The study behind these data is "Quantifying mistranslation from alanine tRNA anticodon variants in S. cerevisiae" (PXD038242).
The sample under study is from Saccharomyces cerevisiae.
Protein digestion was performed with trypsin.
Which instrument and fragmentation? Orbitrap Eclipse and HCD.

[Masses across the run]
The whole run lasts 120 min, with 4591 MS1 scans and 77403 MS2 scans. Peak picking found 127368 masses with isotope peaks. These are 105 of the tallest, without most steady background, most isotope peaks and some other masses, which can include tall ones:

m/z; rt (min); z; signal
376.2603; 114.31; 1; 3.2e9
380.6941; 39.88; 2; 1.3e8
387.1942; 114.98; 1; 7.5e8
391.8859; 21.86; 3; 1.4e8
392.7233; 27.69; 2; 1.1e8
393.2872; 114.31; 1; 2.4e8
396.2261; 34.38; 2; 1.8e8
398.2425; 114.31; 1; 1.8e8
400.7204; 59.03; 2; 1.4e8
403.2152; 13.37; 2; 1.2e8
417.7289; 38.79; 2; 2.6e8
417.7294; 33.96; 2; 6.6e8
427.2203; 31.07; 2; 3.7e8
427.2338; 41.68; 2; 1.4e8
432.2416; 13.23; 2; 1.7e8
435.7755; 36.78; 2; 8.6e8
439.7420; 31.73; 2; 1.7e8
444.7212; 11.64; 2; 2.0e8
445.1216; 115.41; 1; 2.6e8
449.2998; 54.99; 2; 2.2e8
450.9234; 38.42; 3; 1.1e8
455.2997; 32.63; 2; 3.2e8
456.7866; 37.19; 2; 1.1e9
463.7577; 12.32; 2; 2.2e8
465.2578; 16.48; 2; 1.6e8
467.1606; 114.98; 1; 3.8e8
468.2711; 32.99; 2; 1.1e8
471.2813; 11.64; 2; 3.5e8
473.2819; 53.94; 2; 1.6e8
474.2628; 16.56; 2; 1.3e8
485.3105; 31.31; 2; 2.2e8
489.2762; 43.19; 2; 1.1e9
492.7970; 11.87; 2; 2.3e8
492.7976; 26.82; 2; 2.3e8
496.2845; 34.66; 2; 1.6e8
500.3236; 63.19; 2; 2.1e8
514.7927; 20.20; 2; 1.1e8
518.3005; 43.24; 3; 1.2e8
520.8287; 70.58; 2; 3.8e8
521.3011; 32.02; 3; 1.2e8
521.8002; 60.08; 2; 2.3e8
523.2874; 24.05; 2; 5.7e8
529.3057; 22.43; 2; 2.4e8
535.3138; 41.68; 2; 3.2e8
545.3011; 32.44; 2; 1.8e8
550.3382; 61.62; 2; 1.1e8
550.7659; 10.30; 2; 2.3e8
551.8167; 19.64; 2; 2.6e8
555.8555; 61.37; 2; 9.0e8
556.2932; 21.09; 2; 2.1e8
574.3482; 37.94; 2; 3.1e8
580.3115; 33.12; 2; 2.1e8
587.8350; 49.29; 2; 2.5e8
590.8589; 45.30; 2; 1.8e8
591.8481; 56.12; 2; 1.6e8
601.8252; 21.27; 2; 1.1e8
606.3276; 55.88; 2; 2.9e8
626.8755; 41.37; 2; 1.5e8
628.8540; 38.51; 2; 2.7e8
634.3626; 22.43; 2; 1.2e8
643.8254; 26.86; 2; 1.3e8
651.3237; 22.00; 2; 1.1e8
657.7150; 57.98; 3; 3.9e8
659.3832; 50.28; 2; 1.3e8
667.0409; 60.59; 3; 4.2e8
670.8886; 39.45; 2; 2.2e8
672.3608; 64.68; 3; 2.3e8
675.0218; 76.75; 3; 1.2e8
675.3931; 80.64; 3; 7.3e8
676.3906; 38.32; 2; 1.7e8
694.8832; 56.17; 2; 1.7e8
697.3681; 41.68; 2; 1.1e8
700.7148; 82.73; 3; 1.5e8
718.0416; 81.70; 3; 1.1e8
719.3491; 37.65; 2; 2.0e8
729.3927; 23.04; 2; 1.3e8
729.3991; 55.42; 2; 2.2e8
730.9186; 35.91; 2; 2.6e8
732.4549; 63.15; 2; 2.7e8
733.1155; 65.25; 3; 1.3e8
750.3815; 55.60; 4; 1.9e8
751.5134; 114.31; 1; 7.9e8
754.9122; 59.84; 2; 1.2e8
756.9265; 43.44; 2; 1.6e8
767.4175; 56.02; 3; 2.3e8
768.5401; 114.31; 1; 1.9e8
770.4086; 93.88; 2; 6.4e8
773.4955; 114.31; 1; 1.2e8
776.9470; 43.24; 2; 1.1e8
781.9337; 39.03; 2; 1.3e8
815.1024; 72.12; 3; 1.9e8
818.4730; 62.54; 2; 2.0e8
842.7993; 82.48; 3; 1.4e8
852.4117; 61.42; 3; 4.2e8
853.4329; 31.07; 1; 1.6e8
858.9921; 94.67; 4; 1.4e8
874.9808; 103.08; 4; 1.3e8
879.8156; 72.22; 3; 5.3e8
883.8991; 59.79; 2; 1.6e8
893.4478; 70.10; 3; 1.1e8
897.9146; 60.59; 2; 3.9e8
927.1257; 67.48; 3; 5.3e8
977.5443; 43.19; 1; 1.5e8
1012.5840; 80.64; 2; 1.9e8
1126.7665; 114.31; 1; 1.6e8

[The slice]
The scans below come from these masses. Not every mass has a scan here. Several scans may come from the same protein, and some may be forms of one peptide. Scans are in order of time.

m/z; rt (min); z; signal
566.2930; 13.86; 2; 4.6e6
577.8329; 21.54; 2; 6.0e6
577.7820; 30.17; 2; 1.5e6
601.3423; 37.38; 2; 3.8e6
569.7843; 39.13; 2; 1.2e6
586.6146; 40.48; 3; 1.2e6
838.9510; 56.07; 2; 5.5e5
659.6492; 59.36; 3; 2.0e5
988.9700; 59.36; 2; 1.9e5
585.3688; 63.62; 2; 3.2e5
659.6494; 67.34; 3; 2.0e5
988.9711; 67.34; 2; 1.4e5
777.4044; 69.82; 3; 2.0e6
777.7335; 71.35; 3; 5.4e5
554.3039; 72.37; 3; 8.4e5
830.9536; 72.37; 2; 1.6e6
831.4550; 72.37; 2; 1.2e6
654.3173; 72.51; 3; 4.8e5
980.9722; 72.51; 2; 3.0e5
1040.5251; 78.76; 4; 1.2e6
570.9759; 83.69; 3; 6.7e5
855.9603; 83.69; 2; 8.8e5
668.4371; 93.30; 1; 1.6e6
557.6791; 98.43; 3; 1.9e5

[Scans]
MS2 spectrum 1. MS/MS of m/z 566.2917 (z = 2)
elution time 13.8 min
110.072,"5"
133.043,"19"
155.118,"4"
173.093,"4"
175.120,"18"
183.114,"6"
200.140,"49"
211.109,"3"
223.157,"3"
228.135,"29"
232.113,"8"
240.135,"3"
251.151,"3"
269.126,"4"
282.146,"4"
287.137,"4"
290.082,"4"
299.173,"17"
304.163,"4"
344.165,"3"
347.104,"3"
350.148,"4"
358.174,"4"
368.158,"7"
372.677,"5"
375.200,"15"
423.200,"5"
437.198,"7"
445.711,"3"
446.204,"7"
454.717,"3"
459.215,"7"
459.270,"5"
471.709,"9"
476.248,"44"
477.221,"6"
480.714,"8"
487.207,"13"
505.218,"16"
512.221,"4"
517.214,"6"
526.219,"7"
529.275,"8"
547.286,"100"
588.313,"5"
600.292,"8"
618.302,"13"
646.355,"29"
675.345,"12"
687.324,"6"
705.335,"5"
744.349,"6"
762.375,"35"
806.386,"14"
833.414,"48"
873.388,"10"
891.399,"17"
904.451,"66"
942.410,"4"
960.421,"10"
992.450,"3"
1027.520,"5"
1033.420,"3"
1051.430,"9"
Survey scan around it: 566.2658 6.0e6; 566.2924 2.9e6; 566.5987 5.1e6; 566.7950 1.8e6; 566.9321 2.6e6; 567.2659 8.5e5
What each peak is: {"y1": 175.120, "y3": 459.270, "y4": 588.313, "y5": 675.345, "y6": 762.375, "y7": 833.414, "y8": 904.451, "b2": 228.135, "b3": 299.173, "b2-NH3": 211.109, "b3-NH3": 282.146, "a2": 200.140}
Interpretation: NLAASSEK[Acetyl]NR
Conf.: firm, 99%
Runners-up: -
Source protein: Vacuolar protein 8 (VAC8, P39968)
Likely also present: ETHHISGEC[Carbamidomethyl]VATAER (3+, m/z 566.26): y2 304.163, b3 368.158, y3 375.200, y4 476.248, b4 505.218, y5 547.286, b5 618.302, y6 646.355, b6 705.335, y7 806.386, b8 891.399, y9 992.450, b9 1051.430

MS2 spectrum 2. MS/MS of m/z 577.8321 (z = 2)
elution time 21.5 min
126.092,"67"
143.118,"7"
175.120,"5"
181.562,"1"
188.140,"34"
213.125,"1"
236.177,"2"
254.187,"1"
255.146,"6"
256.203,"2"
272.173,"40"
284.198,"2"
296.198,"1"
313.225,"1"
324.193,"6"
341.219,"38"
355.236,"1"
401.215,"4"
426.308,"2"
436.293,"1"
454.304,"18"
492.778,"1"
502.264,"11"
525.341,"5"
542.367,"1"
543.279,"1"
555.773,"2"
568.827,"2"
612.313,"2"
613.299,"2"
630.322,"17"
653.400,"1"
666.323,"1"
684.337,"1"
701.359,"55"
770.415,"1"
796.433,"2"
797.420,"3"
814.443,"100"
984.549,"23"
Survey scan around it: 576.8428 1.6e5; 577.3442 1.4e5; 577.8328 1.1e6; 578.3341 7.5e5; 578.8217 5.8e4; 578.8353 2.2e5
What each peak is: {"y1": 175.120, "y2": 272.173, "y3": 401.215, "y4": 502.264, "y5": 630.322, "y6": 701.359, "y7": 814.443, "y8": 984.549, "y8(2+)": 492.778, "b2": 341.219, "b3": 454.304, "b4": 525.341, "b5": 653.400, "y2-NH3": 255.146, "y5-H2O": 612.313, "y5-NH3": 613.299, "y6-NH3": 684.337, "y7-H2O": 796.433, "y7-NH3": 797.420, "b2-NH3": 324.193, "b3-H2O": 436.293, "a1": 143.118, "a2": 313.225, "a3": 426.308, "prec-H2O(2+)": 568.827, "internal K[Acetyl]L-CO": 256.203, "internal K[Acetyl]L": 284.198, "internal K[Acetyl]LA": 355.236, "immonium K(ac)-NH3": 126.092}
Interpretation: K[Acetyl]K[Acetyl]LAQTEPR
Conf.: good, 90%
Runners-up: -
Source protein: Vacuolar protein 8 (VAC8, P39968)

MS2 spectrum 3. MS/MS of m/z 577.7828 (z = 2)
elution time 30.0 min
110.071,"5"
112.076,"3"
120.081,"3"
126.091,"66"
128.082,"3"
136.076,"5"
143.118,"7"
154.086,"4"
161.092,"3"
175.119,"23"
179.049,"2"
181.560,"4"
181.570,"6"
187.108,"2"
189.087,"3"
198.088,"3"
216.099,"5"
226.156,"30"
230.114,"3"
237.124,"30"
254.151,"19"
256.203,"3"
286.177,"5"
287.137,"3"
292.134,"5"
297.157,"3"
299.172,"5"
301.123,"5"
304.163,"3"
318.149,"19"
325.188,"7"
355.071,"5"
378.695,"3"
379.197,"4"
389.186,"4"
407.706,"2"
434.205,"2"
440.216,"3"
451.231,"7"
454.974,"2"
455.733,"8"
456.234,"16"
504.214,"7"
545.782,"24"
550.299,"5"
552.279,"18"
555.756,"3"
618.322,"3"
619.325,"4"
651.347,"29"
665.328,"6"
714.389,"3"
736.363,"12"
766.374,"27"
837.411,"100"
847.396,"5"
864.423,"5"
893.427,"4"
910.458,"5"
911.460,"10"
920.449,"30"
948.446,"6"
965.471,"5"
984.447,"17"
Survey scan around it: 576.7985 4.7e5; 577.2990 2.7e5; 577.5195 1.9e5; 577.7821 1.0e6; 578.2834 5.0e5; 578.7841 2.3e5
What each peak is: {"y1": 175.119, "y2": 304.163, "y3": 451.231, "y4": 552.279, "y5": 651.347, "y6": 766.374, "y7": 837.411, "y8": 984.447, "b2": 318.149, "b3": 389.186, "b4": 504.214, "y2-NH3": 287.137, "y3-NH3": 434.205, "y8-CH4SO": 920.449, "b2-CH4SO": 254.151, "b2-NH3": 301.123, "b3-CH4SO": 325.188, "b4-CH4SO": 440.216, "a1": 143.118, "prec-CH4SO(2+)": 545.782, "immonium F": 120.081, "immonium K(ac)-NH3": 126.091}
Interpretation: K[Acetyl]M[Oxidation]ADVTFER
Conf.: firm, 98%
Runners-up: -
Source protein: Vacuolar protein 8 (VAC8, P39968)

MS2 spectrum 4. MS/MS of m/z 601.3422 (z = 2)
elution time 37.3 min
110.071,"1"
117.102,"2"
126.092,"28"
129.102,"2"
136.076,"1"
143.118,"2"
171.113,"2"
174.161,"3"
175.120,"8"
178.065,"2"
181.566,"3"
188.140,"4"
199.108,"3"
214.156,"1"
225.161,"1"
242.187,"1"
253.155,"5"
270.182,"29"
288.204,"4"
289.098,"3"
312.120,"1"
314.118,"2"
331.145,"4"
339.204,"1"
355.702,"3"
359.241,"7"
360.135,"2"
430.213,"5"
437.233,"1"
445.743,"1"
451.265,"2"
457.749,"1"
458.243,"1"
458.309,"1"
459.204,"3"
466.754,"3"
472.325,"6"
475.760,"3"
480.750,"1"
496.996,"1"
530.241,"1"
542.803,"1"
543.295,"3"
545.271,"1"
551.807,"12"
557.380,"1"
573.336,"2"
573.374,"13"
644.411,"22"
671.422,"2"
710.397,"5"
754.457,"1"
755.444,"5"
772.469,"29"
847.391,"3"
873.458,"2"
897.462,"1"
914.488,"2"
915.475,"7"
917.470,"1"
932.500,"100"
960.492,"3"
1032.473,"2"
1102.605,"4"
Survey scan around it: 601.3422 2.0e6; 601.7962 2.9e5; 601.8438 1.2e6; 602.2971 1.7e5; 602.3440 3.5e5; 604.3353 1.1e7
What each peak is: {"y1": 175.120, "y2": 288.204, "y3": 359.241, "y4": 472.325, "y5": 573.374, "y6": 644.411, "y7": 772.469, "y8": 932.500, "y8(2+)": 466.754, "y9": 1102.605, "y9(2+)": 551.807, "b2": 270.182, "b3": 430.213, "b8": 914.488, "y7-H2O": 754.457, "y7-NH3": 755.444, "y8-NH3": 915.475, "y8-NH3(2+)": 458.243, "y9-H2O(2+)": 542.803, "y9-NH3(2+)": 543.295, "b2-NH3": 253.155, "a2": 242.187, "internal C[Carbamidomethyl]Q": 289.098, "internal K[Acetyl]C[Carbamidomethyl]": 331.145, "internal C[Carbamidomethyl]QA": 360.135, "internal K[Acetyl]C[Carbamidomethyl]Q": 459.204, "internal K[Acetyl]C[Carbamidomethyl]QA": 530.241, "immonium K(ac)-NH3": 126.092, "immonium K(ac)": 143.118}
Interpretation: VK[Acetyl]C[Carbamidomethyl]QATLALR
Conf.: firm, 99%
Runners-up: -
Source protein: Vacuolar protein 8 (VAC8, P39968)

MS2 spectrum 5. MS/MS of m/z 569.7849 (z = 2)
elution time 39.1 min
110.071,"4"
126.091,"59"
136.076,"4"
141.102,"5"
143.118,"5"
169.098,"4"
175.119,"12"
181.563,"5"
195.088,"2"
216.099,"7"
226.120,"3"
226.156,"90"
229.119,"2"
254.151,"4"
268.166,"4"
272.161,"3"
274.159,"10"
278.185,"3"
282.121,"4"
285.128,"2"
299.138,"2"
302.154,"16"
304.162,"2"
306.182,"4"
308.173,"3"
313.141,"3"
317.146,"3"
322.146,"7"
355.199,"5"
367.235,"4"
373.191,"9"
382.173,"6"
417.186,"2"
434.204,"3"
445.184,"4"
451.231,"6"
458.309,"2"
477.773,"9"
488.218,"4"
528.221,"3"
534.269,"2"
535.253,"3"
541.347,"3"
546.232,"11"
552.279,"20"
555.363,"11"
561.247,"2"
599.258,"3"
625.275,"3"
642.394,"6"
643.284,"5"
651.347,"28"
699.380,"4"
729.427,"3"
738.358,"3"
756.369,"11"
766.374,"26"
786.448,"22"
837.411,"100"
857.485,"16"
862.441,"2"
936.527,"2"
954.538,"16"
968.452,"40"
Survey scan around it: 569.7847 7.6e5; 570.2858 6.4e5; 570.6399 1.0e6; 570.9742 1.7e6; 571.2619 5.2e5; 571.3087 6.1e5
Relative to scan 3, this peptide measures about 16.00 Da lighter. Shared peaks include that scan's y1, y2, y3, y4, y5, y6 and y7. Shifted by that mass: that scan's b2 to 302.154, b3 to 373.191, b4 to 488.218, y8 to 968.452.
What each peak is: {"y1": 175.119, "y2": 304.162, "y3": 451.231, "y4": 552.279, "y5": 651.347, "y6": 766.374, "y7": 837.411, "y8": 968.452, "b2": 302.154, "b3": 373.191, "b4": 488.218, "y3-NH3": 434.204, "y4-H2O": 534.269, "y4-NH3": 535.253, "b2-NH3": 285.128, "a1": 143.118, "a2": 274.159, "immonium K(ac)-NH3": 126.091}
Interpretation: K[Acetyl]MADVTFER
Conf.: firm, 99%
Runners-up: -
Source protein: Vacuolar protein 8 (VAC8, P39968)

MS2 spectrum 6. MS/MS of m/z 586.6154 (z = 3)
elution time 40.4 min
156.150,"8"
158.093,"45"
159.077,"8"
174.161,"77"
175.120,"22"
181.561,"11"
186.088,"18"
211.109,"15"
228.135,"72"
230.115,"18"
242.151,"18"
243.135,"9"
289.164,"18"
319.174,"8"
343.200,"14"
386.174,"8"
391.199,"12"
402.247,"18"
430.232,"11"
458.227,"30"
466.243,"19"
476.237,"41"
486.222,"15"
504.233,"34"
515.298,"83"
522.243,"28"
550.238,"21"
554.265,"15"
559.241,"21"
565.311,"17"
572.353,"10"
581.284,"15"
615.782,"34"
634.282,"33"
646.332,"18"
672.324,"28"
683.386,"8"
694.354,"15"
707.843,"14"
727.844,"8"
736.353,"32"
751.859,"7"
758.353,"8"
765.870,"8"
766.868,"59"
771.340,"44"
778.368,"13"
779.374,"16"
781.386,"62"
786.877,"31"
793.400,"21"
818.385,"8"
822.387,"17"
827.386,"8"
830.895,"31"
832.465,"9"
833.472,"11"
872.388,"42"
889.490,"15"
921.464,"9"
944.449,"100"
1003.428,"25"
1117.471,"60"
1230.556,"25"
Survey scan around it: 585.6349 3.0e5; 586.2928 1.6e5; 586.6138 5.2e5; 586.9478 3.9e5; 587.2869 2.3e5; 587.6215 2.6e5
What each peak is: {"y1": 175.120, "y2": 289.164, "y5": 634.282, "y6": 771.340, "y6(2+)": 386.174, "y7": 872.388, "y8": 1003.428, "y9": 1117.471, "y9(2+)": 559.241, "y10": 1230.556, "y10(2+)": 615.782, "y11(2+)": 672.324, "y12(2+)": 707.843, "y13(2+)": 736.353, "y14(2+)": 786.877, "b2": 186.088, "y9-H2O(2+)": 550.238, "y13-NH3(2+)": 727.844, "y14-NH3(2+)": 778.368, "b11-NH3(2+)": 554.265, "a2": 158.093, "internal ATG": 230.115, "internal GAL": 242.151, "internal TGAL": 343.200}
Interpretation: NATGALLNMTHSEENR
Conf.: firm, 99%
Runners-up: -
Source protein: Vacuolar protein 8 (VAC8, P39968)

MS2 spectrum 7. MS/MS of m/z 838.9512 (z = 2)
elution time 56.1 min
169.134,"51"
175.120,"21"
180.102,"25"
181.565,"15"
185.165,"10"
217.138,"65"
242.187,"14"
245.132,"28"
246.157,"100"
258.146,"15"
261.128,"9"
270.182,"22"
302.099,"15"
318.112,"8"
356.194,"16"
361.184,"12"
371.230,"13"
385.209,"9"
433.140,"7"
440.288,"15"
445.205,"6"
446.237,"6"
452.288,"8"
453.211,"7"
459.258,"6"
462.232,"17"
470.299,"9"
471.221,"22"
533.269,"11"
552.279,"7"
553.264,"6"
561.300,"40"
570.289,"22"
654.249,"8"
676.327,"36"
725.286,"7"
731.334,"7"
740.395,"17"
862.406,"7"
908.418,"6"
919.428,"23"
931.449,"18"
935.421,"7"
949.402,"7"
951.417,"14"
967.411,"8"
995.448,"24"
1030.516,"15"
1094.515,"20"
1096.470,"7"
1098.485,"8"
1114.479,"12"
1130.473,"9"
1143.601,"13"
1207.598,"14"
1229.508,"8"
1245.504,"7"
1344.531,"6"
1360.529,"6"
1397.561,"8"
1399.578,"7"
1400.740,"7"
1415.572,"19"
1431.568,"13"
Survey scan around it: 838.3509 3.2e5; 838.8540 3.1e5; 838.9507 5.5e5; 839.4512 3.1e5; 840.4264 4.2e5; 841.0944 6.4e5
What each peak is: {"y1": 175.120, "y4": 446.237, "y5": 533.269, "y8": 908.418, "y9": 995.448, "y10": 1094.515, "y11": 1207.598, "b4": 470.299, "y7-CH4SO": 731.334, "y9-CH4SO": 931.449, "y10-CH4SO": 1030.516, "y11-CH4SO": 1143.601, "y13-CH4SO": 1400.740, "b4-H2O": 452.288, "a2": 185.165}
Interpretation: LVSK[Acetyl]LVSLM[Oxidation]DSPSSR
Conf.: good, 90%
Runners-up: -
Source protein: Vacuolar protein 8 (VAC8, P39968)

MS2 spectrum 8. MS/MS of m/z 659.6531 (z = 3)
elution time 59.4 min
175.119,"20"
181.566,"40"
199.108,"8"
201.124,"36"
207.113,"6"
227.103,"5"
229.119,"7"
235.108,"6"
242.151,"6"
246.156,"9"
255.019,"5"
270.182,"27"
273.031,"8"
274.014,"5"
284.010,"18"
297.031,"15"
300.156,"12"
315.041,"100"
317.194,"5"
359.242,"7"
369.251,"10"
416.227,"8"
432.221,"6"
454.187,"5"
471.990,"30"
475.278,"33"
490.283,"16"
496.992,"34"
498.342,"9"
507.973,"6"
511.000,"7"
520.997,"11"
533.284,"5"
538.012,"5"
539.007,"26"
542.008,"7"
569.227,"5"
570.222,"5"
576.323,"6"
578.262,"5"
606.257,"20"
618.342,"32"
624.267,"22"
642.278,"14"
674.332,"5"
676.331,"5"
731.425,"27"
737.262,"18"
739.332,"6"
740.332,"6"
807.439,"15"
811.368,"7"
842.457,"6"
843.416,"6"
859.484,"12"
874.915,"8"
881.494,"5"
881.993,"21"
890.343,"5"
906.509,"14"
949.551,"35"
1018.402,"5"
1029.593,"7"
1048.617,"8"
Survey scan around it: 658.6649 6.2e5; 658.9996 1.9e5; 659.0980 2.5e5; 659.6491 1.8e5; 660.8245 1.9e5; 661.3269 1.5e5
What each peak is: {"y1": 175.119, "y2": 246.156, "y3": 359.242, "y4": 490.283, "y5": 618.342, "y6": 731.425, "y7": 859.484, "y8": 1029.593, "y14(2+)": 874.915, "b2": 229.119, "y7-NH3": 842.457, "a2": 201.124}
Interpretation: DLPEGC[Carbamidomethyl]EM[Oxidation]K[Acetyl]QLQMLAR
Conf.: good, 90%
Runners-up: -
Source protein: Constitutive acid phosphatase (PHO3, P24031)

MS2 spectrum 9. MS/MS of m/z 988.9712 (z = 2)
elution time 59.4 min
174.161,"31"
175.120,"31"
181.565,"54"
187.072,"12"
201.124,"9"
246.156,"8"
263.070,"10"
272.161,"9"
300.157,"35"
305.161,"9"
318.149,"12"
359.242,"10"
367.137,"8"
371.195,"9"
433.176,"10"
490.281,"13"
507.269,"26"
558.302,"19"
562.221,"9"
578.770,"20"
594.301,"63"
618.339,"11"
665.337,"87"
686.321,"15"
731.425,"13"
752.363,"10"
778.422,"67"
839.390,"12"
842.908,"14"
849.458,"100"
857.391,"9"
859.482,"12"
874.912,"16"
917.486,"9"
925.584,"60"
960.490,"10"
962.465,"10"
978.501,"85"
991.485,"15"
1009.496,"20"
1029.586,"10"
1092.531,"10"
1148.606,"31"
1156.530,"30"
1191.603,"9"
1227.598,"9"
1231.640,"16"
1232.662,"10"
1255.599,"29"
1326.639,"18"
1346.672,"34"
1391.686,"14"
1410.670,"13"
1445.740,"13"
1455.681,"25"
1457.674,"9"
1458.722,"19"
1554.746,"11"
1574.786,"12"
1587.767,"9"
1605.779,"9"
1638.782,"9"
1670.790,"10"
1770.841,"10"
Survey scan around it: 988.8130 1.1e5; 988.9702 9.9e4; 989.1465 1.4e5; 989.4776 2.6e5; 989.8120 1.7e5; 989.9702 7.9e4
The same neutral mass as scan 8, in a different charge state and at about the same time. Recurring here: that scan's y2, y3, y4, y5, y6, y7, y8 and y14(2+).
What each peak is: {"y1": 175.120, "y2": 246.156, "y3": 359.242, "y4": 490.281, "y5": 618.339, "y6": 731.425, "y7": 859.482, "y8": 1029.586, "y14(2+)": 874.912, "y12-CH4SO": 1458.722, "y13-CH4SO": 1587.767, "y14-CH4SO(2+)": 842.908, "b14-H2O(2+)": 857.391, "a2": 201.124}
Interpretation: DLPEGC[Carbamidomethyl]EM[Oxidation]K[Acetyl]QLQMLAR
Conf.: good, 90%
Runners-up: -
Source protein: Constitutive acid phosphatase (PHO3, P24031)

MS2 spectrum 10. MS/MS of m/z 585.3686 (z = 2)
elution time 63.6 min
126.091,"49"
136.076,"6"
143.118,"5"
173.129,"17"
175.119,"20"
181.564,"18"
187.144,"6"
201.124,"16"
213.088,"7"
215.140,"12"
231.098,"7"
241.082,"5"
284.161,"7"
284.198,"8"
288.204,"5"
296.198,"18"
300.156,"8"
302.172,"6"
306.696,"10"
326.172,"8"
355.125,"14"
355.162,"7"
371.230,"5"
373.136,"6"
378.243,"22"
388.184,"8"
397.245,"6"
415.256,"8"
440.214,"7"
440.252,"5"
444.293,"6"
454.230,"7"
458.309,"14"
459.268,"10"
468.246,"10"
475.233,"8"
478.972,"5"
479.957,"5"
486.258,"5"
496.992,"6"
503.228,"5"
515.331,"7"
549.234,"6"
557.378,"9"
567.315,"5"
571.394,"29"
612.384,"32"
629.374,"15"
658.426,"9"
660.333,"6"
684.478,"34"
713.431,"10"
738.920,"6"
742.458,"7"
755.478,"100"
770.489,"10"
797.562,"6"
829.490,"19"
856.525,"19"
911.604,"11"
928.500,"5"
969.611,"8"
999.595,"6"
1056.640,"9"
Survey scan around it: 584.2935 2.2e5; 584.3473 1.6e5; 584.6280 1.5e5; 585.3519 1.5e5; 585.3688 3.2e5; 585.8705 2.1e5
What each peak is: {"y1": 175.119, "y3": 458.309, "y4": 571.394, "y5": 658.426, "y6": 755.478, "y6(2+)": 378.243, "y7": 856.525, "y8": 969.611, "y9": 1056.640, "b2": 201.124, "b4": 415.256, "b3-H2O": 296.198, "b4-H2O": 397.245, "a2": 173.129, "internal SLT-H2O": 284.161, "internal SLT": 302.172, "immonium K(ac)-NH3": 126.091, "immonium K(ac)": 143.118}
Interpretation: LSLTPSILK[Acetyl]R
Conf.: firm, 99%
Runners-up: -
Source protein: Cullin-3 (CUL3, P53202)

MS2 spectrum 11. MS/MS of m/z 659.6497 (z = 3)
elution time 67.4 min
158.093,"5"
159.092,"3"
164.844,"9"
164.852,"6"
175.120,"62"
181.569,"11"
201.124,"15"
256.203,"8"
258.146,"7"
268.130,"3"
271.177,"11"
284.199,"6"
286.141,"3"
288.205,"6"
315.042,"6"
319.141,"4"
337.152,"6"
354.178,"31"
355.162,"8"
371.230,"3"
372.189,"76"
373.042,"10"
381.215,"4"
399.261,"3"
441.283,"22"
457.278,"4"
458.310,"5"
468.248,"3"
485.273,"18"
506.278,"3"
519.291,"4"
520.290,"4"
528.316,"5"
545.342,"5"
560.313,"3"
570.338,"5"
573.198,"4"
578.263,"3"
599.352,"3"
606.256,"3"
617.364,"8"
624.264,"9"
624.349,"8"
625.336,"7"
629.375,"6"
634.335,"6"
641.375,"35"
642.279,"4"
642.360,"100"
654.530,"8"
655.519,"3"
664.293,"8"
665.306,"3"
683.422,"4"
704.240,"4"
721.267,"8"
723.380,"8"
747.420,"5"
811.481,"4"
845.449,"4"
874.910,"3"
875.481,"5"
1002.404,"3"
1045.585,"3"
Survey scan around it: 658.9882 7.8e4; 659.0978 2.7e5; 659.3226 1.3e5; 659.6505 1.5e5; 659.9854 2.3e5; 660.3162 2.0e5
What each peak is: {"y1": 175.120, "y4": 506.278, "y5": 634.335, "y6": 747.420, "y7": 875.481, "y8": 1045.585, "y14(2+)": 874.910, "y1-NH3": 158.093, "y5-CH4SO": 570.338, "y6-CH4SO": 683.422, "y7-CH4SO": 811.481, "a2": 201.124}
Interpretation: DLPEGC[Carbamidomethyl]EMK[Acetyl]QLQM[Oxidation]LAR
Conf.: good, 85%
Runners-up: -
Source protein: Constitutive acid phosphatase (PHO3, P24031)

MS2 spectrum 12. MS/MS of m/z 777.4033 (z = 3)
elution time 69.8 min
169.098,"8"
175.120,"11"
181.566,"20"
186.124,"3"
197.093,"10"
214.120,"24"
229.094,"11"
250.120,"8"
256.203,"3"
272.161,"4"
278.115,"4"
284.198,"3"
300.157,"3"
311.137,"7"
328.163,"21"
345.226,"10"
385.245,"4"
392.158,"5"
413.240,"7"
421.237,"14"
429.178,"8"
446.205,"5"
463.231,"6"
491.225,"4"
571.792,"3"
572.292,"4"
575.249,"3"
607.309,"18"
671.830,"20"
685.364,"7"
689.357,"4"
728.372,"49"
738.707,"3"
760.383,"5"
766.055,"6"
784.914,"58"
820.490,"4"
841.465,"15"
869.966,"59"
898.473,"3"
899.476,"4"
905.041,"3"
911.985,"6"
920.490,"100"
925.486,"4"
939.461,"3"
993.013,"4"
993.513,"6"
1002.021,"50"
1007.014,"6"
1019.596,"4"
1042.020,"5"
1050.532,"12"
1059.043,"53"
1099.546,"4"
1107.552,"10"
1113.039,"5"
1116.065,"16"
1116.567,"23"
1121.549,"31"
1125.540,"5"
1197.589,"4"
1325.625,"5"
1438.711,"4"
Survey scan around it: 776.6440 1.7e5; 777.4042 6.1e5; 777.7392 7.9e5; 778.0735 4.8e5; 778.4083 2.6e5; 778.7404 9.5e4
What each peak is: {"y1": 175.120, "y3": 345.226, "y6": 685.364, "y7": 841.465, "y7(2+)": 421.237, "y9(2+)": 571.792, "y10(2+)": 607.309, "y11(2+)": 671.830, "y12(2+)": 728.372, "y13(2+)": 784.914, "y14(2+)": 869.966, "y15(2+)": 920.490, "y16(2+)": 1002.021, "y17(2+)": 1059.043, "y18(2+)": 1116.065, "b2": 214.120, "b3": 328.163, "b4": 491.225, "y8-NH3": 939.461, "y9-NH3": 1125.540, "y11-NH3": 1325.625, "y12-NH3": 1438.711, "y15-NH3(2+)": 911.985, "y16-H2O(2+)": 993.013, "y16-NH3(2+)": 993.513, "y17-NH3(2+)": 1050.532, "y18-NH3(2+)": 1107.552, "b2-NH3": 197.093, "b3-NH3": 311.137, "b5-NH3": 575.249, "a2": 186.124, "a4": 463.231, "internal NN": 229.094, "internal NY-CO": 250.120, "internal K[Acetyl]I-CO": 256.203, "internal TK[Acetyl]": 272.161, "internal NY": 278.115, "internal K[Acetyl]I": 284.198, "internal EGI": 300.157, "internal TK[Acetyl]I": 385.245, "internal NNY": 392.158, "y9(2+)+i": 572.292, "y18(2+)+i": 1116.567}
Interpretation: VNNYTK[Acetyl]IIEAWDRPNEGIR
Conf.: firm, 99%
Runners-up: -
Source protein: Vacuolar protein 8 (VAC8, P39968)

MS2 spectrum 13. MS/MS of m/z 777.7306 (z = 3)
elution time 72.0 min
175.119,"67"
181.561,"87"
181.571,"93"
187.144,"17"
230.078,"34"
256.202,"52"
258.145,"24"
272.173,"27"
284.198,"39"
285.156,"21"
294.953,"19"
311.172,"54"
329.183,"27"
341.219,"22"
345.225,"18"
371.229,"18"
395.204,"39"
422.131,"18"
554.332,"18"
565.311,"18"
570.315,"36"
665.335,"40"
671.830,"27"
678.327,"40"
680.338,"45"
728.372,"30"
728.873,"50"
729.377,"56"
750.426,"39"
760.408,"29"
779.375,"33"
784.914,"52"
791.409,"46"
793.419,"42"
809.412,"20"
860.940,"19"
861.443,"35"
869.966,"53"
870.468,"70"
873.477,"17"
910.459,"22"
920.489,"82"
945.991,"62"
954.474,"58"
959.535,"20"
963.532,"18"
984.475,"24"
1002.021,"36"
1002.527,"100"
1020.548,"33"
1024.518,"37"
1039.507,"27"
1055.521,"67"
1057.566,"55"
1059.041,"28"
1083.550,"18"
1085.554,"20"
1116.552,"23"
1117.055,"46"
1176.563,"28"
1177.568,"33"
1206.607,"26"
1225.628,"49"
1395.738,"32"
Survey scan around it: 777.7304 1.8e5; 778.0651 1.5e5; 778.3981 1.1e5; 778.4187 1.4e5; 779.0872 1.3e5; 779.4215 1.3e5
Relative to scan 12, the neutral mass is about 0.98 Da heavier. The peaks in common include scan 12's y3, y11(2+), y12(2+), y13(2+), y14(2+), y15(2+), y16(2+) and y17(2+). Moved by the same mass, divided by the ion's charge: scan 12's y18(2+) to 1116.552.
What each peak is: {"y1": 175.119, "y3": 345.225, "y11(2+)": 671.830, "y12(2+)": 728.372, "y13(2+)": 784.914, "y14(2+)": 869.966, "y15(2+)": 920.489, "y16(2+)": 1002.021, "y17(2+)": 1059.041, "y18(2+)": 1116.552, "y12(2+)+i": 728.873, "y12(2+)+2i": 729.377, "y14(2+)+i": 870.468, "y18(2+)+i": 1117.055}
Interpretation: VN[Deamidated]NYTK[Acetyl]IIEAWDRPNEGIR
Conf.: good, 85%
Runners-up: -
Source protein: Vacuolar protein 8 (VAC8, P39968)

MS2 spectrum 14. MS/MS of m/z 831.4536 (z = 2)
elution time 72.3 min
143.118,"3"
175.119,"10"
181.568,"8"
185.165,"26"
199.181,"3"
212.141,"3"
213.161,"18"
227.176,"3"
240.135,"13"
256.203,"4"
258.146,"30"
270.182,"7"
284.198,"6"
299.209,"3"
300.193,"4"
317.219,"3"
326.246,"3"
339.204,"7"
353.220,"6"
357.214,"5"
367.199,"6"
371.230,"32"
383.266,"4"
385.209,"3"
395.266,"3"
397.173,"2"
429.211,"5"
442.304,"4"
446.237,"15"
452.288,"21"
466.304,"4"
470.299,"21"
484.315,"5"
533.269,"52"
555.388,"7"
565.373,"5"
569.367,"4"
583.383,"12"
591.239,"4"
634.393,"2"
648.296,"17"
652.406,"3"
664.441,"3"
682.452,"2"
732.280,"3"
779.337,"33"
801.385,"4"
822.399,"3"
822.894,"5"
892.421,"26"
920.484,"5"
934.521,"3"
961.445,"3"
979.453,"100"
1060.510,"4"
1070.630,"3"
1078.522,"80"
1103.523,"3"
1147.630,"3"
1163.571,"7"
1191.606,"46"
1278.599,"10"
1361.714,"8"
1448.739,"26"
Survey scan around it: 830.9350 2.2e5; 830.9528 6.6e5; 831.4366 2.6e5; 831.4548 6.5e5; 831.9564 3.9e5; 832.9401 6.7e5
What each peak is: {"y1": 175.119, "y4": 446.237, "y5": 533.269, "y6": 648.296, "y7": 779.337, "y8": 892.421, "y9": 979.453, "y10": 1078.522, "y11": 1191.606, "y12": 1361.714, "y13": 1448.739, "b2": 213.161, "b3": 300.193, "b4": 470.299, "b5": 583.383, "b6": 682.452, "y4-NH3": 429.211, "y9-H2O": 961.445, "y10-H2O": 1060.510, "b4-H2O": 452.288, "b5-H2O": 565.373, "b6-H2O": 664.441, "a2": 185.165, "a4": 442.304, "a5": 555.388, "internal SK[Acetyl]-H2O": 240.135, "internal K[Acetyl]L-CO": 256.203, "internal SK[Acetyl]": 258.146, "internal K[Acetyl]L": 284.198, "internal VSK[Acetyl]-H2O": 339.204, "internal SK[Acetyl]L-H2O": 353.220, "internal VSK[Acetyl]": 357.214, "internal SK[Acetyl]L": 371.230, "internal K[Acetyl]LV": 383.266, "immonium K(ac)": 143.118}
Interpretation: LVSK[Acetyl]LVSLMDSPSSR isolated at M+1
Conf.: firm, 99%
Runners-up: -
Source protein: Vacuolar protein 8 (VAC8, P39968)

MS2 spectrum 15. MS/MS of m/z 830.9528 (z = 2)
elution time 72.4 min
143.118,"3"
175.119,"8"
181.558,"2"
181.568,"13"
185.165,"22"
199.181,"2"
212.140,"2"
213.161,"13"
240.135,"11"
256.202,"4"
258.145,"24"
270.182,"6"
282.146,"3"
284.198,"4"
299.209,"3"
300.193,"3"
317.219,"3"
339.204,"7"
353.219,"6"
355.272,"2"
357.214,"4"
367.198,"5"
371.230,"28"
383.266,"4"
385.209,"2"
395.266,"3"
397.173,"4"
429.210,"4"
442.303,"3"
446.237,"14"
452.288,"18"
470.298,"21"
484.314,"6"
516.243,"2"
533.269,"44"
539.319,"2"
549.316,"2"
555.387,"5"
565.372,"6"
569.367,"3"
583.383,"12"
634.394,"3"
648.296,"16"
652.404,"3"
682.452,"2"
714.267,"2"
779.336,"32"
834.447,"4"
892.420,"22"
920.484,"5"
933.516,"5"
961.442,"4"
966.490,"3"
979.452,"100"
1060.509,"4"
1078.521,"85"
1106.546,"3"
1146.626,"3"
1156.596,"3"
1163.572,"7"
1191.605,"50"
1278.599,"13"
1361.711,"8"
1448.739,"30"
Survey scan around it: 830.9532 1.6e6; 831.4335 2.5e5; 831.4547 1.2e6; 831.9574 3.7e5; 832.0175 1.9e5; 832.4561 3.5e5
Compared with scan 7, the neutral mass is about 16.00 Da lighter. Recurring here: scan 7's b4, y1, y4 and y5. Shifted by that mass: scan 7's y8 to 892.420, y9 to 979.452, y10 to 1078.521, y11 to 1191.605.
What each peak is: {"y1": 175.119, "y4": 446.237, "y5": 533.269, "y6": 648.296, "y7": 779.336, "y8": 892.420, "y9": 979.452, "y10": 1078.521, "y11": 1191.605, "y12": 1361.711, "y13": 1448.739, "b2": 213.161, "b3": 300.193, "b4": 470.298, "b5": 583.383, "b6": 682.452, "y4-NH3": 429.210, "y5-NH3": 516.243, "y9-H2O": 961.442, "y10-H2O": 1060.509, "b4-H2O": 452.288, "b5-H2O": 565.372, "a2": 185.165, "a4": 442.303, "a5": 555.387, "internal SK[Acetyl]-H2O": 240.135, "internal K[Acetyl]L-CO": 256.202, "internal SK[Acetyl]": 258.145, "internal K[Acetyl]L": 284.198, "internal VSK[Acetyl]-H2O": 339.204, "internal SK[Acetyl]L-H2O": 353.219, "internal VSK[Acetyl]": 357.214, "internal SK[Acetyl]L": 371.230, "internal K[Acetyl]LV": 383.266, "immonium K(ac)": 143.118}
Interpretation: LVSK[Acetyl]LVSLMDSPSSR
Conf.: firm, 99%
Runners-up: -
Source protein: Vacuolar protein 8 (VAC8, P39968)

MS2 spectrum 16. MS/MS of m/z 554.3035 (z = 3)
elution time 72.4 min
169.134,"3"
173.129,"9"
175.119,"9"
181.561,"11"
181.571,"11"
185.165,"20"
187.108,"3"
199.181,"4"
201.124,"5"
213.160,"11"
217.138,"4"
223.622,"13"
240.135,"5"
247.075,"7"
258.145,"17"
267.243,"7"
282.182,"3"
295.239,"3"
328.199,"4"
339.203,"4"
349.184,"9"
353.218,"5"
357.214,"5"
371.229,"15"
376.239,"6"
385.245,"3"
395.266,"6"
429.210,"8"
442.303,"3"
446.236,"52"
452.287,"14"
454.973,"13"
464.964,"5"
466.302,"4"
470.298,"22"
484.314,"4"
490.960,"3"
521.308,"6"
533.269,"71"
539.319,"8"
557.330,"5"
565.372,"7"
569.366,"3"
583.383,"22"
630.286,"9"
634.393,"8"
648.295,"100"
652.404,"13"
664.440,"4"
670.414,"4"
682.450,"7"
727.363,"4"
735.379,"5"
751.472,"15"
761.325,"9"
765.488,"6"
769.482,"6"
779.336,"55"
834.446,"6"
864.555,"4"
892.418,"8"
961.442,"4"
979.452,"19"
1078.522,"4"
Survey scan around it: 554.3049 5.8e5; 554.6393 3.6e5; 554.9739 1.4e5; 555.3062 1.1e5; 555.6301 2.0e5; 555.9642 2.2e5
The same neutral mass as scan 15, in a different charge state and at about the same time. Recurring here: scan 15's y1, y4, y5, y6, y7, y8, y9 and y10.
What each peak is: {"y1": 175.119, "y3": 349.184, "y4": 446.236, "y4(2+)": 223.622, "y5": 533.269, "y6": 648.295, "y7": 779.336, "y8": 892.418, "y9": 979.452, "y10": 1078.522, "b2": 213.160, "b4": 470.298, "b5": 583.383, "b6": 682.450, "b7": 769.482, "b7(2+)": 385.245, "y4-NH3": 429.210, "y6-H2O": 630.286, "y7-H2O": 761.325, "y9-H2O": 961.442, "b3-H2O": 282.182, "b4-H2O": 452.287, "b5-H2O": 565.372, "b6-H2O": 664.440, "b7-H2O": 751.472, "b7-H2O(2+)": 376.239, "b8-H2O": 864.555, "b14-NH3(2+)": 735.379, "a2": 185.165, "a4": 442.303, "internal SL-CO": 173.129, "internal VS": 187.108, "internal SL": 201.124, "internal SK[Acetyl]-H2O": 240.135, "internal MD": 247.075, "internal SK[Acetyl]": 258.145, "internal VSK[Acetyl]-H2O": 339.203, "internal SK[Acetyl]L-H2O": 353.218, "internal VSK[Acetyl]": 357.214, "internal SK[Acetyl]L": 371.229}
Interpretation: LVSK[Acetyl]LVSLMDSPSSR
Conf.: firm, 99%
Runners-up: -
Source protein: Vacuolar protein 8 (VAC8, P39968)

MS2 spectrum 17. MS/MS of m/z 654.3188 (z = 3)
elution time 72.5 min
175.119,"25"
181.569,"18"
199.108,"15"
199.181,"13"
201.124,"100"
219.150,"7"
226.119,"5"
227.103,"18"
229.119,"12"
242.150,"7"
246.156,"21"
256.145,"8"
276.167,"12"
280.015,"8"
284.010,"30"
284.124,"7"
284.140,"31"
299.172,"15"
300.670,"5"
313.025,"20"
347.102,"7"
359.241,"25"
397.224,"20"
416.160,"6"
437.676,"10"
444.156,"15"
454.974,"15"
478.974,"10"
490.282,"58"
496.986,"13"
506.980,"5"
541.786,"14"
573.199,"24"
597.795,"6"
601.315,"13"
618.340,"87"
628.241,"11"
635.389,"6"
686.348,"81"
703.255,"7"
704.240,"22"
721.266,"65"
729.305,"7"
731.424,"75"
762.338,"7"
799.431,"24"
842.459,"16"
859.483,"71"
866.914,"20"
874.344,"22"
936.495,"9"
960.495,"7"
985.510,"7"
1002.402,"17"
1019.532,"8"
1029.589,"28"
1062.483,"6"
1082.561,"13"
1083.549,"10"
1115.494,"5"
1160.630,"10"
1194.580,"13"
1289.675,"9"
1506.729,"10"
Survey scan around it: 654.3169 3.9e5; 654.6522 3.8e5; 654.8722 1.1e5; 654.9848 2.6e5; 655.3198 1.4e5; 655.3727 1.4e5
Compared with scan 11, the neutral mass is about 15.99 Da lighter. Recurring here: that scan's y1. Moved by the same mass: scan 11's y4 to 490.282, y5 to 618.340, y6 to 731.424, y7 to 859.483, y8 to 1029.589.
What each peak is: {"y1": 175.119, "y2": 246.156, "y3": 359.241, "y4": 490.282, "y5": 618.340, "y6": 731.424, "y7": 859.483, "y8": 1029.589, "y9": 1160.630, "y10": 1289.675, "y12": 1506.729, "y14(2+)": 866.914, "b2": 229.119, "y5-NH3": 601.315, "y7-NH3": 842.459, "a2": 201.124, "internal PE-CO": 199.108, "internal PE": 227.103, "internal QL": 242.150, "internal PEG": 284.124, "internal K[Acetyl]Q": 299.172, "internal EGC[Carbamidomethyl]": 347.102, "internal PEGC[Carbamidomethyl]": 444.156, "internal PEGC[Carbamidomethyl]E": 573.199, "internal PEGC[Carbamidomethyl]EM": 704.240}
Interpretation: DLPEGC[Carbamidomethyl]EMK[Acetyl]QLQMLAR
Conf.: firm, 99%
Runners-up: -
Source protein: Constitutive acid phosphatase (PHO3, P24031)

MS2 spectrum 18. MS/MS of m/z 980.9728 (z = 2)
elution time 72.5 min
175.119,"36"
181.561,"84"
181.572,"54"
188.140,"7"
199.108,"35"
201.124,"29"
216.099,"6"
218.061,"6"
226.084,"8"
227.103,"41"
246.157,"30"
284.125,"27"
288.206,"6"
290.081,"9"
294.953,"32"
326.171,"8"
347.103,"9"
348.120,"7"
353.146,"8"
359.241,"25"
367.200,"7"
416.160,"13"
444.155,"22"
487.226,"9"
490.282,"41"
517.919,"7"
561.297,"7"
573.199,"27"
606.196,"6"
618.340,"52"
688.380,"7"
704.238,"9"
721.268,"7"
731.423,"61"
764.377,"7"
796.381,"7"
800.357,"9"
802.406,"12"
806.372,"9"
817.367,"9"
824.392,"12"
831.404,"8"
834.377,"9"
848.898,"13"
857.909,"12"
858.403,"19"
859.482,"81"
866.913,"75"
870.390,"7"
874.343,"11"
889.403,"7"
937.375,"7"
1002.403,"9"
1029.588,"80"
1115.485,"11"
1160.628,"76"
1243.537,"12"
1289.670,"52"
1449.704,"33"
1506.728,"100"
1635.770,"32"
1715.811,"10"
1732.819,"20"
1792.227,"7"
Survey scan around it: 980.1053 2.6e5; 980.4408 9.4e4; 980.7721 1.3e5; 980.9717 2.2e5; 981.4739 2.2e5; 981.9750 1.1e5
Same neutral mass as scan 17, in a different charge state and at about the same time. Recurring here: scan 17's y5, y6, y7, y8, y9, y10, y12 and y14(2+).
What each peak is: {"y1": 175.119, "y2": 246.157, "y3": 359.241, "y4": 490.282, "y5": 618.340, "y6": 731.423, "y7": 859.482, "y8": 1029.588, "y9": 1160.628, "y10": 1289.670, "y11": 1449.704, "y12": 1506.728, "y13": 1635.770, "y14": 1732.819, "y14(2+)": 866.913, "b3": 326.171, "b14(2+)": 858.403, "y14-H2O(2+)": 857.909, "a2": 201.124, "internal PE-CO": 199.108, "internal GC[Carbamidomethyl]": 218.061, "internal PE": 227.103, "internal PEG": 284.125, "internal C[Carbamidomethyl]E": 290.081, "internal EGC[Carbamidomethyl]": 347.103, "internal PEGC[Carbamidomethyl]": 444.155, "internal PEGC[Carbamidomethyl]E": 573.199, "internal PEGC[Carbamidomethyl]EM": 704.238}
Interpretation: DLPEGC[Carbamidomethyl]EMK[Acetyl]QLQMLAR
Conf.: firm, 99%
Runners-up: -
Source protein: Constitutive acid phosphatase (PHO3, P24031)

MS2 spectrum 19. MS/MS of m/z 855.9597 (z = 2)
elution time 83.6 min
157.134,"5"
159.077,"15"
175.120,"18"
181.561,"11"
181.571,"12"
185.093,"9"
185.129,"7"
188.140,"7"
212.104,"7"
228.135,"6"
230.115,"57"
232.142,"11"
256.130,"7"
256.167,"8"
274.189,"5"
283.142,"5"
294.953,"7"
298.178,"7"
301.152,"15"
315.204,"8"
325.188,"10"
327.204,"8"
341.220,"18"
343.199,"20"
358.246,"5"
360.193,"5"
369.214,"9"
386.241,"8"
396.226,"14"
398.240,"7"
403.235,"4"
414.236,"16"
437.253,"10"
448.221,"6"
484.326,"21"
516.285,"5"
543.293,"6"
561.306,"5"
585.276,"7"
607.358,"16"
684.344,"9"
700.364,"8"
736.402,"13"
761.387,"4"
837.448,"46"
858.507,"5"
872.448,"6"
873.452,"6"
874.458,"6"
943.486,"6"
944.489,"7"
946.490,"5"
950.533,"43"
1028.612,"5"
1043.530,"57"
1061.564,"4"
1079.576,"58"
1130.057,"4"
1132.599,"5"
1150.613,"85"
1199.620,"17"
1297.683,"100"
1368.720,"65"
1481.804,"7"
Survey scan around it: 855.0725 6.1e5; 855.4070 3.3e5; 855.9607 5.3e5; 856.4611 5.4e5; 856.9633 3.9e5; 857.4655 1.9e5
What each peak is: {"y1": 175.120, "y2": 274.189, "y3": 437.253, "y4": 607.358, "y5": 736.402, "y6": 837.448, "y7": 950.533, "y8": 1079.576, "y9": 1150.613, "y10": 1297.683, "y11": 1368.720, "y12": 1481.804, "b2": 159.077, "b3": 230.115, "b4": 343.199, "b5": 414.236, "b6": 561.306, "b8": 761.387, "y8-H2O": 1061.564, "y9-H2O": 1132.599, "b3-H2O": 212.104, "b4-H2O": 325.188, "b5-H2O": 396.226, "b6-H2O": 543.293, "a4": 315.204, "a5": 386.241, "internal AL-CO": 157.134, "internal AL": 185.129, "internal AAL": 256.167, "internal AALA": 327.204, "internal ALAF": 403.235}
Interpretation: SAALAFAEITEK[Acetyl]YVR
Conf.: firm, 99%
Runners-up: -
Source protein: Vacuolar protein 8 (VAC8, P39968)

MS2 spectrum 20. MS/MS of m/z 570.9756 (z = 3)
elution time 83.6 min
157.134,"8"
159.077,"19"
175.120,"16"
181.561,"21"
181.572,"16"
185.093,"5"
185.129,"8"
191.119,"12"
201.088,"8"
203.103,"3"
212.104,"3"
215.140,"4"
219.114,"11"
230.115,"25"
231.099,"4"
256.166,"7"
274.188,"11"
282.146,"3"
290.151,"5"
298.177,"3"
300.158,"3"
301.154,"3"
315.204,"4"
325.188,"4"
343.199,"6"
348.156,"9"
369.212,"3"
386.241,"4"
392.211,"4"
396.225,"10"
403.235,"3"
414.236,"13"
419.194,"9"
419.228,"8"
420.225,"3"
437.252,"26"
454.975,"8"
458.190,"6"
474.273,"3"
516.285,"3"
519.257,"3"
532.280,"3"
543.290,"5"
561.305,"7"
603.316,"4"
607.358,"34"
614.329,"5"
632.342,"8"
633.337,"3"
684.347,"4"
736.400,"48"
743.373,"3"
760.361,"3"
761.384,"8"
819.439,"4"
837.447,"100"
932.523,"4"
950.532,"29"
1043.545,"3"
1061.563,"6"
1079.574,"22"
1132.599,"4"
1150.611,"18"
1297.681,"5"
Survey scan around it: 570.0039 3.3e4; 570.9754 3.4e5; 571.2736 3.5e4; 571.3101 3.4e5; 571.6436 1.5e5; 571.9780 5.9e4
Same neutral mass as scan 19, in a different charge state and at about the same time. Shared peaks include that scan's y3, y4, y5, y6, y7, y8, y9 and y10.
What each peak is: {"y1": 175.120, "y2": 274.188, "y3": 437.252, "y4": 607.358, "y5": 736.400, "y6": 837.447, "y6(2+)": 419.228, "y7": 950.532, "y8": 1079.574, "y9": 1150.611, "y10": 1297.681, "b2": 159.077, "b3": 230.115, "b4": 343.199, "b5": 414.236, "b6": 561.305, "b7": 632.342, "b8": 761.384, "y3-NH3": 420.225, "y6-H2O": 819.439, "y7-H2O": 932.523, "y8-H2O": 1061.563, "y9-H2O": 1132.599, "b3-H2O": 212.104, "b4-H2O": 325.188, "b5-H2O": 396.225, "b6-H2O": 543.290, "b7-H2O": 614.329, "b8-H2O": 743.373, "a4": 315.204, "a5": 386.241, "internal AL-CO": 157.134, "internal AL": 185.129, "internal AF-CO": 191.119, "internal AE": 201.088, "internal TE-CO": 203.103, "internal IT": 215.140, "internal AF": 219.114, "internal TE": 231.099, "internal AAL": 256.166, "internal EK[Acetyl]-H2O": 282.146, "internal AFA": 290.151, "internal EK[Acetyl]": 300.158, "internal FAE": 348.156, "internal ALAF": 403.235, "internal AFAE": 419.194}
Interpretation: SAALAFAEITEK[Acetyl]YVR
Conf.: firm, 99%
Runners-up: -
Source protein: Vacuolar protein 8 (VAC8, P39968)

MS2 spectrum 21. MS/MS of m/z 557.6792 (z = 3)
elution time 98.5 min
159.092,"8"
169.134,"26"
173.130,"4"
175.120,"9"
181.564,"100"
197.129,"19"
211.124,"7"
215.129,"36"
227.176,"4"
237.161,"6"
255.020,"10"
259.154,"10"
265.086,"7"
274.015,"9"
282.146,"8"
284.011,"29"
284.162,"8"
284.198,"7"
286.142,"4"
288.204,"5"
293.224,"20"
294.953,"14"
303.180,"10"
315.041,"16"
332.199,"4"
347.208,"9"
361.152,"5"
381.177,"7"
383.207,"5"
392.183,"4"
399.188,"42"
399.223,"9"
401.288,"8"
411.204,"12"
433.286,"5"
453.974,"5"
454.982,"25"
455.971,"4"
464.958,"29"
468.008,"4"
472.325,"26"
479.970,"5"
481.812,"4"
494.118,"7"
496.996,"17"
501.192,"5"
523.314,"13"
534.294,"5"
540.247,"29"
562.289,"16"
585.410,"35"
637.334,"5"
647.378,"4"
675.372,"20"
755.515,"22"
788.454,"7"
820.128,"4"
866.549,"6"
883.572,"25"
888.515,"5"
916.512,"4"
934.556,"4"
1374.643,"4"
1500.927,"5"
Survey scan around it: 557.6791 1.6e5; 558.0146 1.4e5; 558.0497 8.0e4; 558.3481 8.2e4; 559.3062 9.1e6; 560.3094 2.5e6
What each peak is: {"y1": 175.120, "y2": 288.204, "y3": 401.288, "y4": 472.325, "y5": 585.410, "y6": 755.515, "y7": 883.572, "b2": 284.198, "b3": 399.223, "b4": 562.289, "b5": 675.372, "b6": 788.454, "b7": 916.512, "y7-NH3": 866.549, "a4": 534.294, "a5": 647.378, "a7": 888.515, "internal DYL": 392.183}
Interpretation: LK[Acetyl]DYLIQK[Acetyl]LALLR
Conf.: good, 85%
Runners-up: -
Source protein: Cullin-3 (CUL3, P53202)

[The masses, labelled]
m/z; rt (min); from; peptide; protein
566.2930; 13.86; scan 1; NLAASSEK[Acetyl]NR; VAC8
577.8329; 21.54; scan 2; K[Acetyl]K[Acetyl]LAQTEPR; VAC8
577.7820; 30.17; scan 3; K[Acetyl]M[Oxidation]ADVTFER; VAC8
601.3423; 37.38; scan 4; VK[Acetyl]C[Carbamidomethyl]QATLALR; VAC8
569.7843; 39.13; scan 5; K[Acetyl]MADVTFER; VAC8
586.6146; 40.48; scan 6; NATGALLNMTHSEENR; VAC8
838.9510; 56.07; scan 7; LVSK[Acetyl]LVSLM[Oxidation]DSPSSR; VAC8
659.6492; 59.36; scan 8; DLPEGC[Carbamidomethyl]EM[Oxidation]K[Acetyl]QLQMLAR; PHO3
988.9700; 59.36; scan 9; DLPEGC[Carbamidomethyl]EM[Oxidation]K[Acetyl]QLQMLAR; PHO3
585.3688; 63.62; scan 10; LSLTPSILK[Acetyl]R; CUL3
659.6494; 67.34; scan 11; DLPEGC[Carbamidomethyl]EMK[Acetyl]QLQM[Oxidation]LAR; PHO3
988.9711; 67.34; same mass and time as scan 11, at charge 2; DLPEGC[Carbamidomethyl]EMK[Acetyl]QLQM[Oxidation]LAR; PHO3
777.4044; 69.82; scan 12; VNNYTK[Acetyl]IIEAWDRPNEGIR; VAC8
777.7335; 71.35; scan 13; VN[Deamidated]NYTK[Acetyl]IIEAWDRPNEGIR; VAC8
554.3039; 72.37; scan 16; LVSK[Acetyl]LVSLMDSPSSR; VAC8
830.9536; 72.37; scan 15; LVSK[Acetyl]LVSLMDSPSSR; VAC8
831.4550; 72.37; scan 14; LVSK[Acetyl]LVSLMDSPSSR isolated at M+1; VAC8
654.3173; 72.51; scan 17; DLPEGC[Carbamidomethyl]EMK[Acetyl]QLQMLAR; PHO3
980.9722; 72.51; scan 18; DLPEGC[Carbamidomethyl]EMK[Acetyl]QLQMLAR; PHO3
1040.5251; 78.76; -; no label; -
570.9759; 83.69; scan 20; SAALAFAEITEK[Acetyl]YVR; VAC8
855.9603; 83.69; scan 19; SAALAFAEITEK[Acetyl]YVR; VAC8
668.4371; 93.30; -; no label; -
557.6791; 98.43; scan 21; LK[Acetyl]DYLIQK[Acetyl]LALLR; CUL3

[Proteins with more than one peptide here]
- Scans 1, 2, 3, 4, 5, 6, 7, 12, 13, 14, 15, 16, 19 and 20: 8 peptides of Vacuolar protein 8 (VAC8, P39968). These scans cover residues 66-80, 186-201, 243-276, 360-369, 448-466 and 515-523 of its 578 residues.
- Scans 10 and 21: 2 peptides of Cullin-3 (CUL3, P53202). These scans cover residues 69-81 and 710-719 of its 744 residues.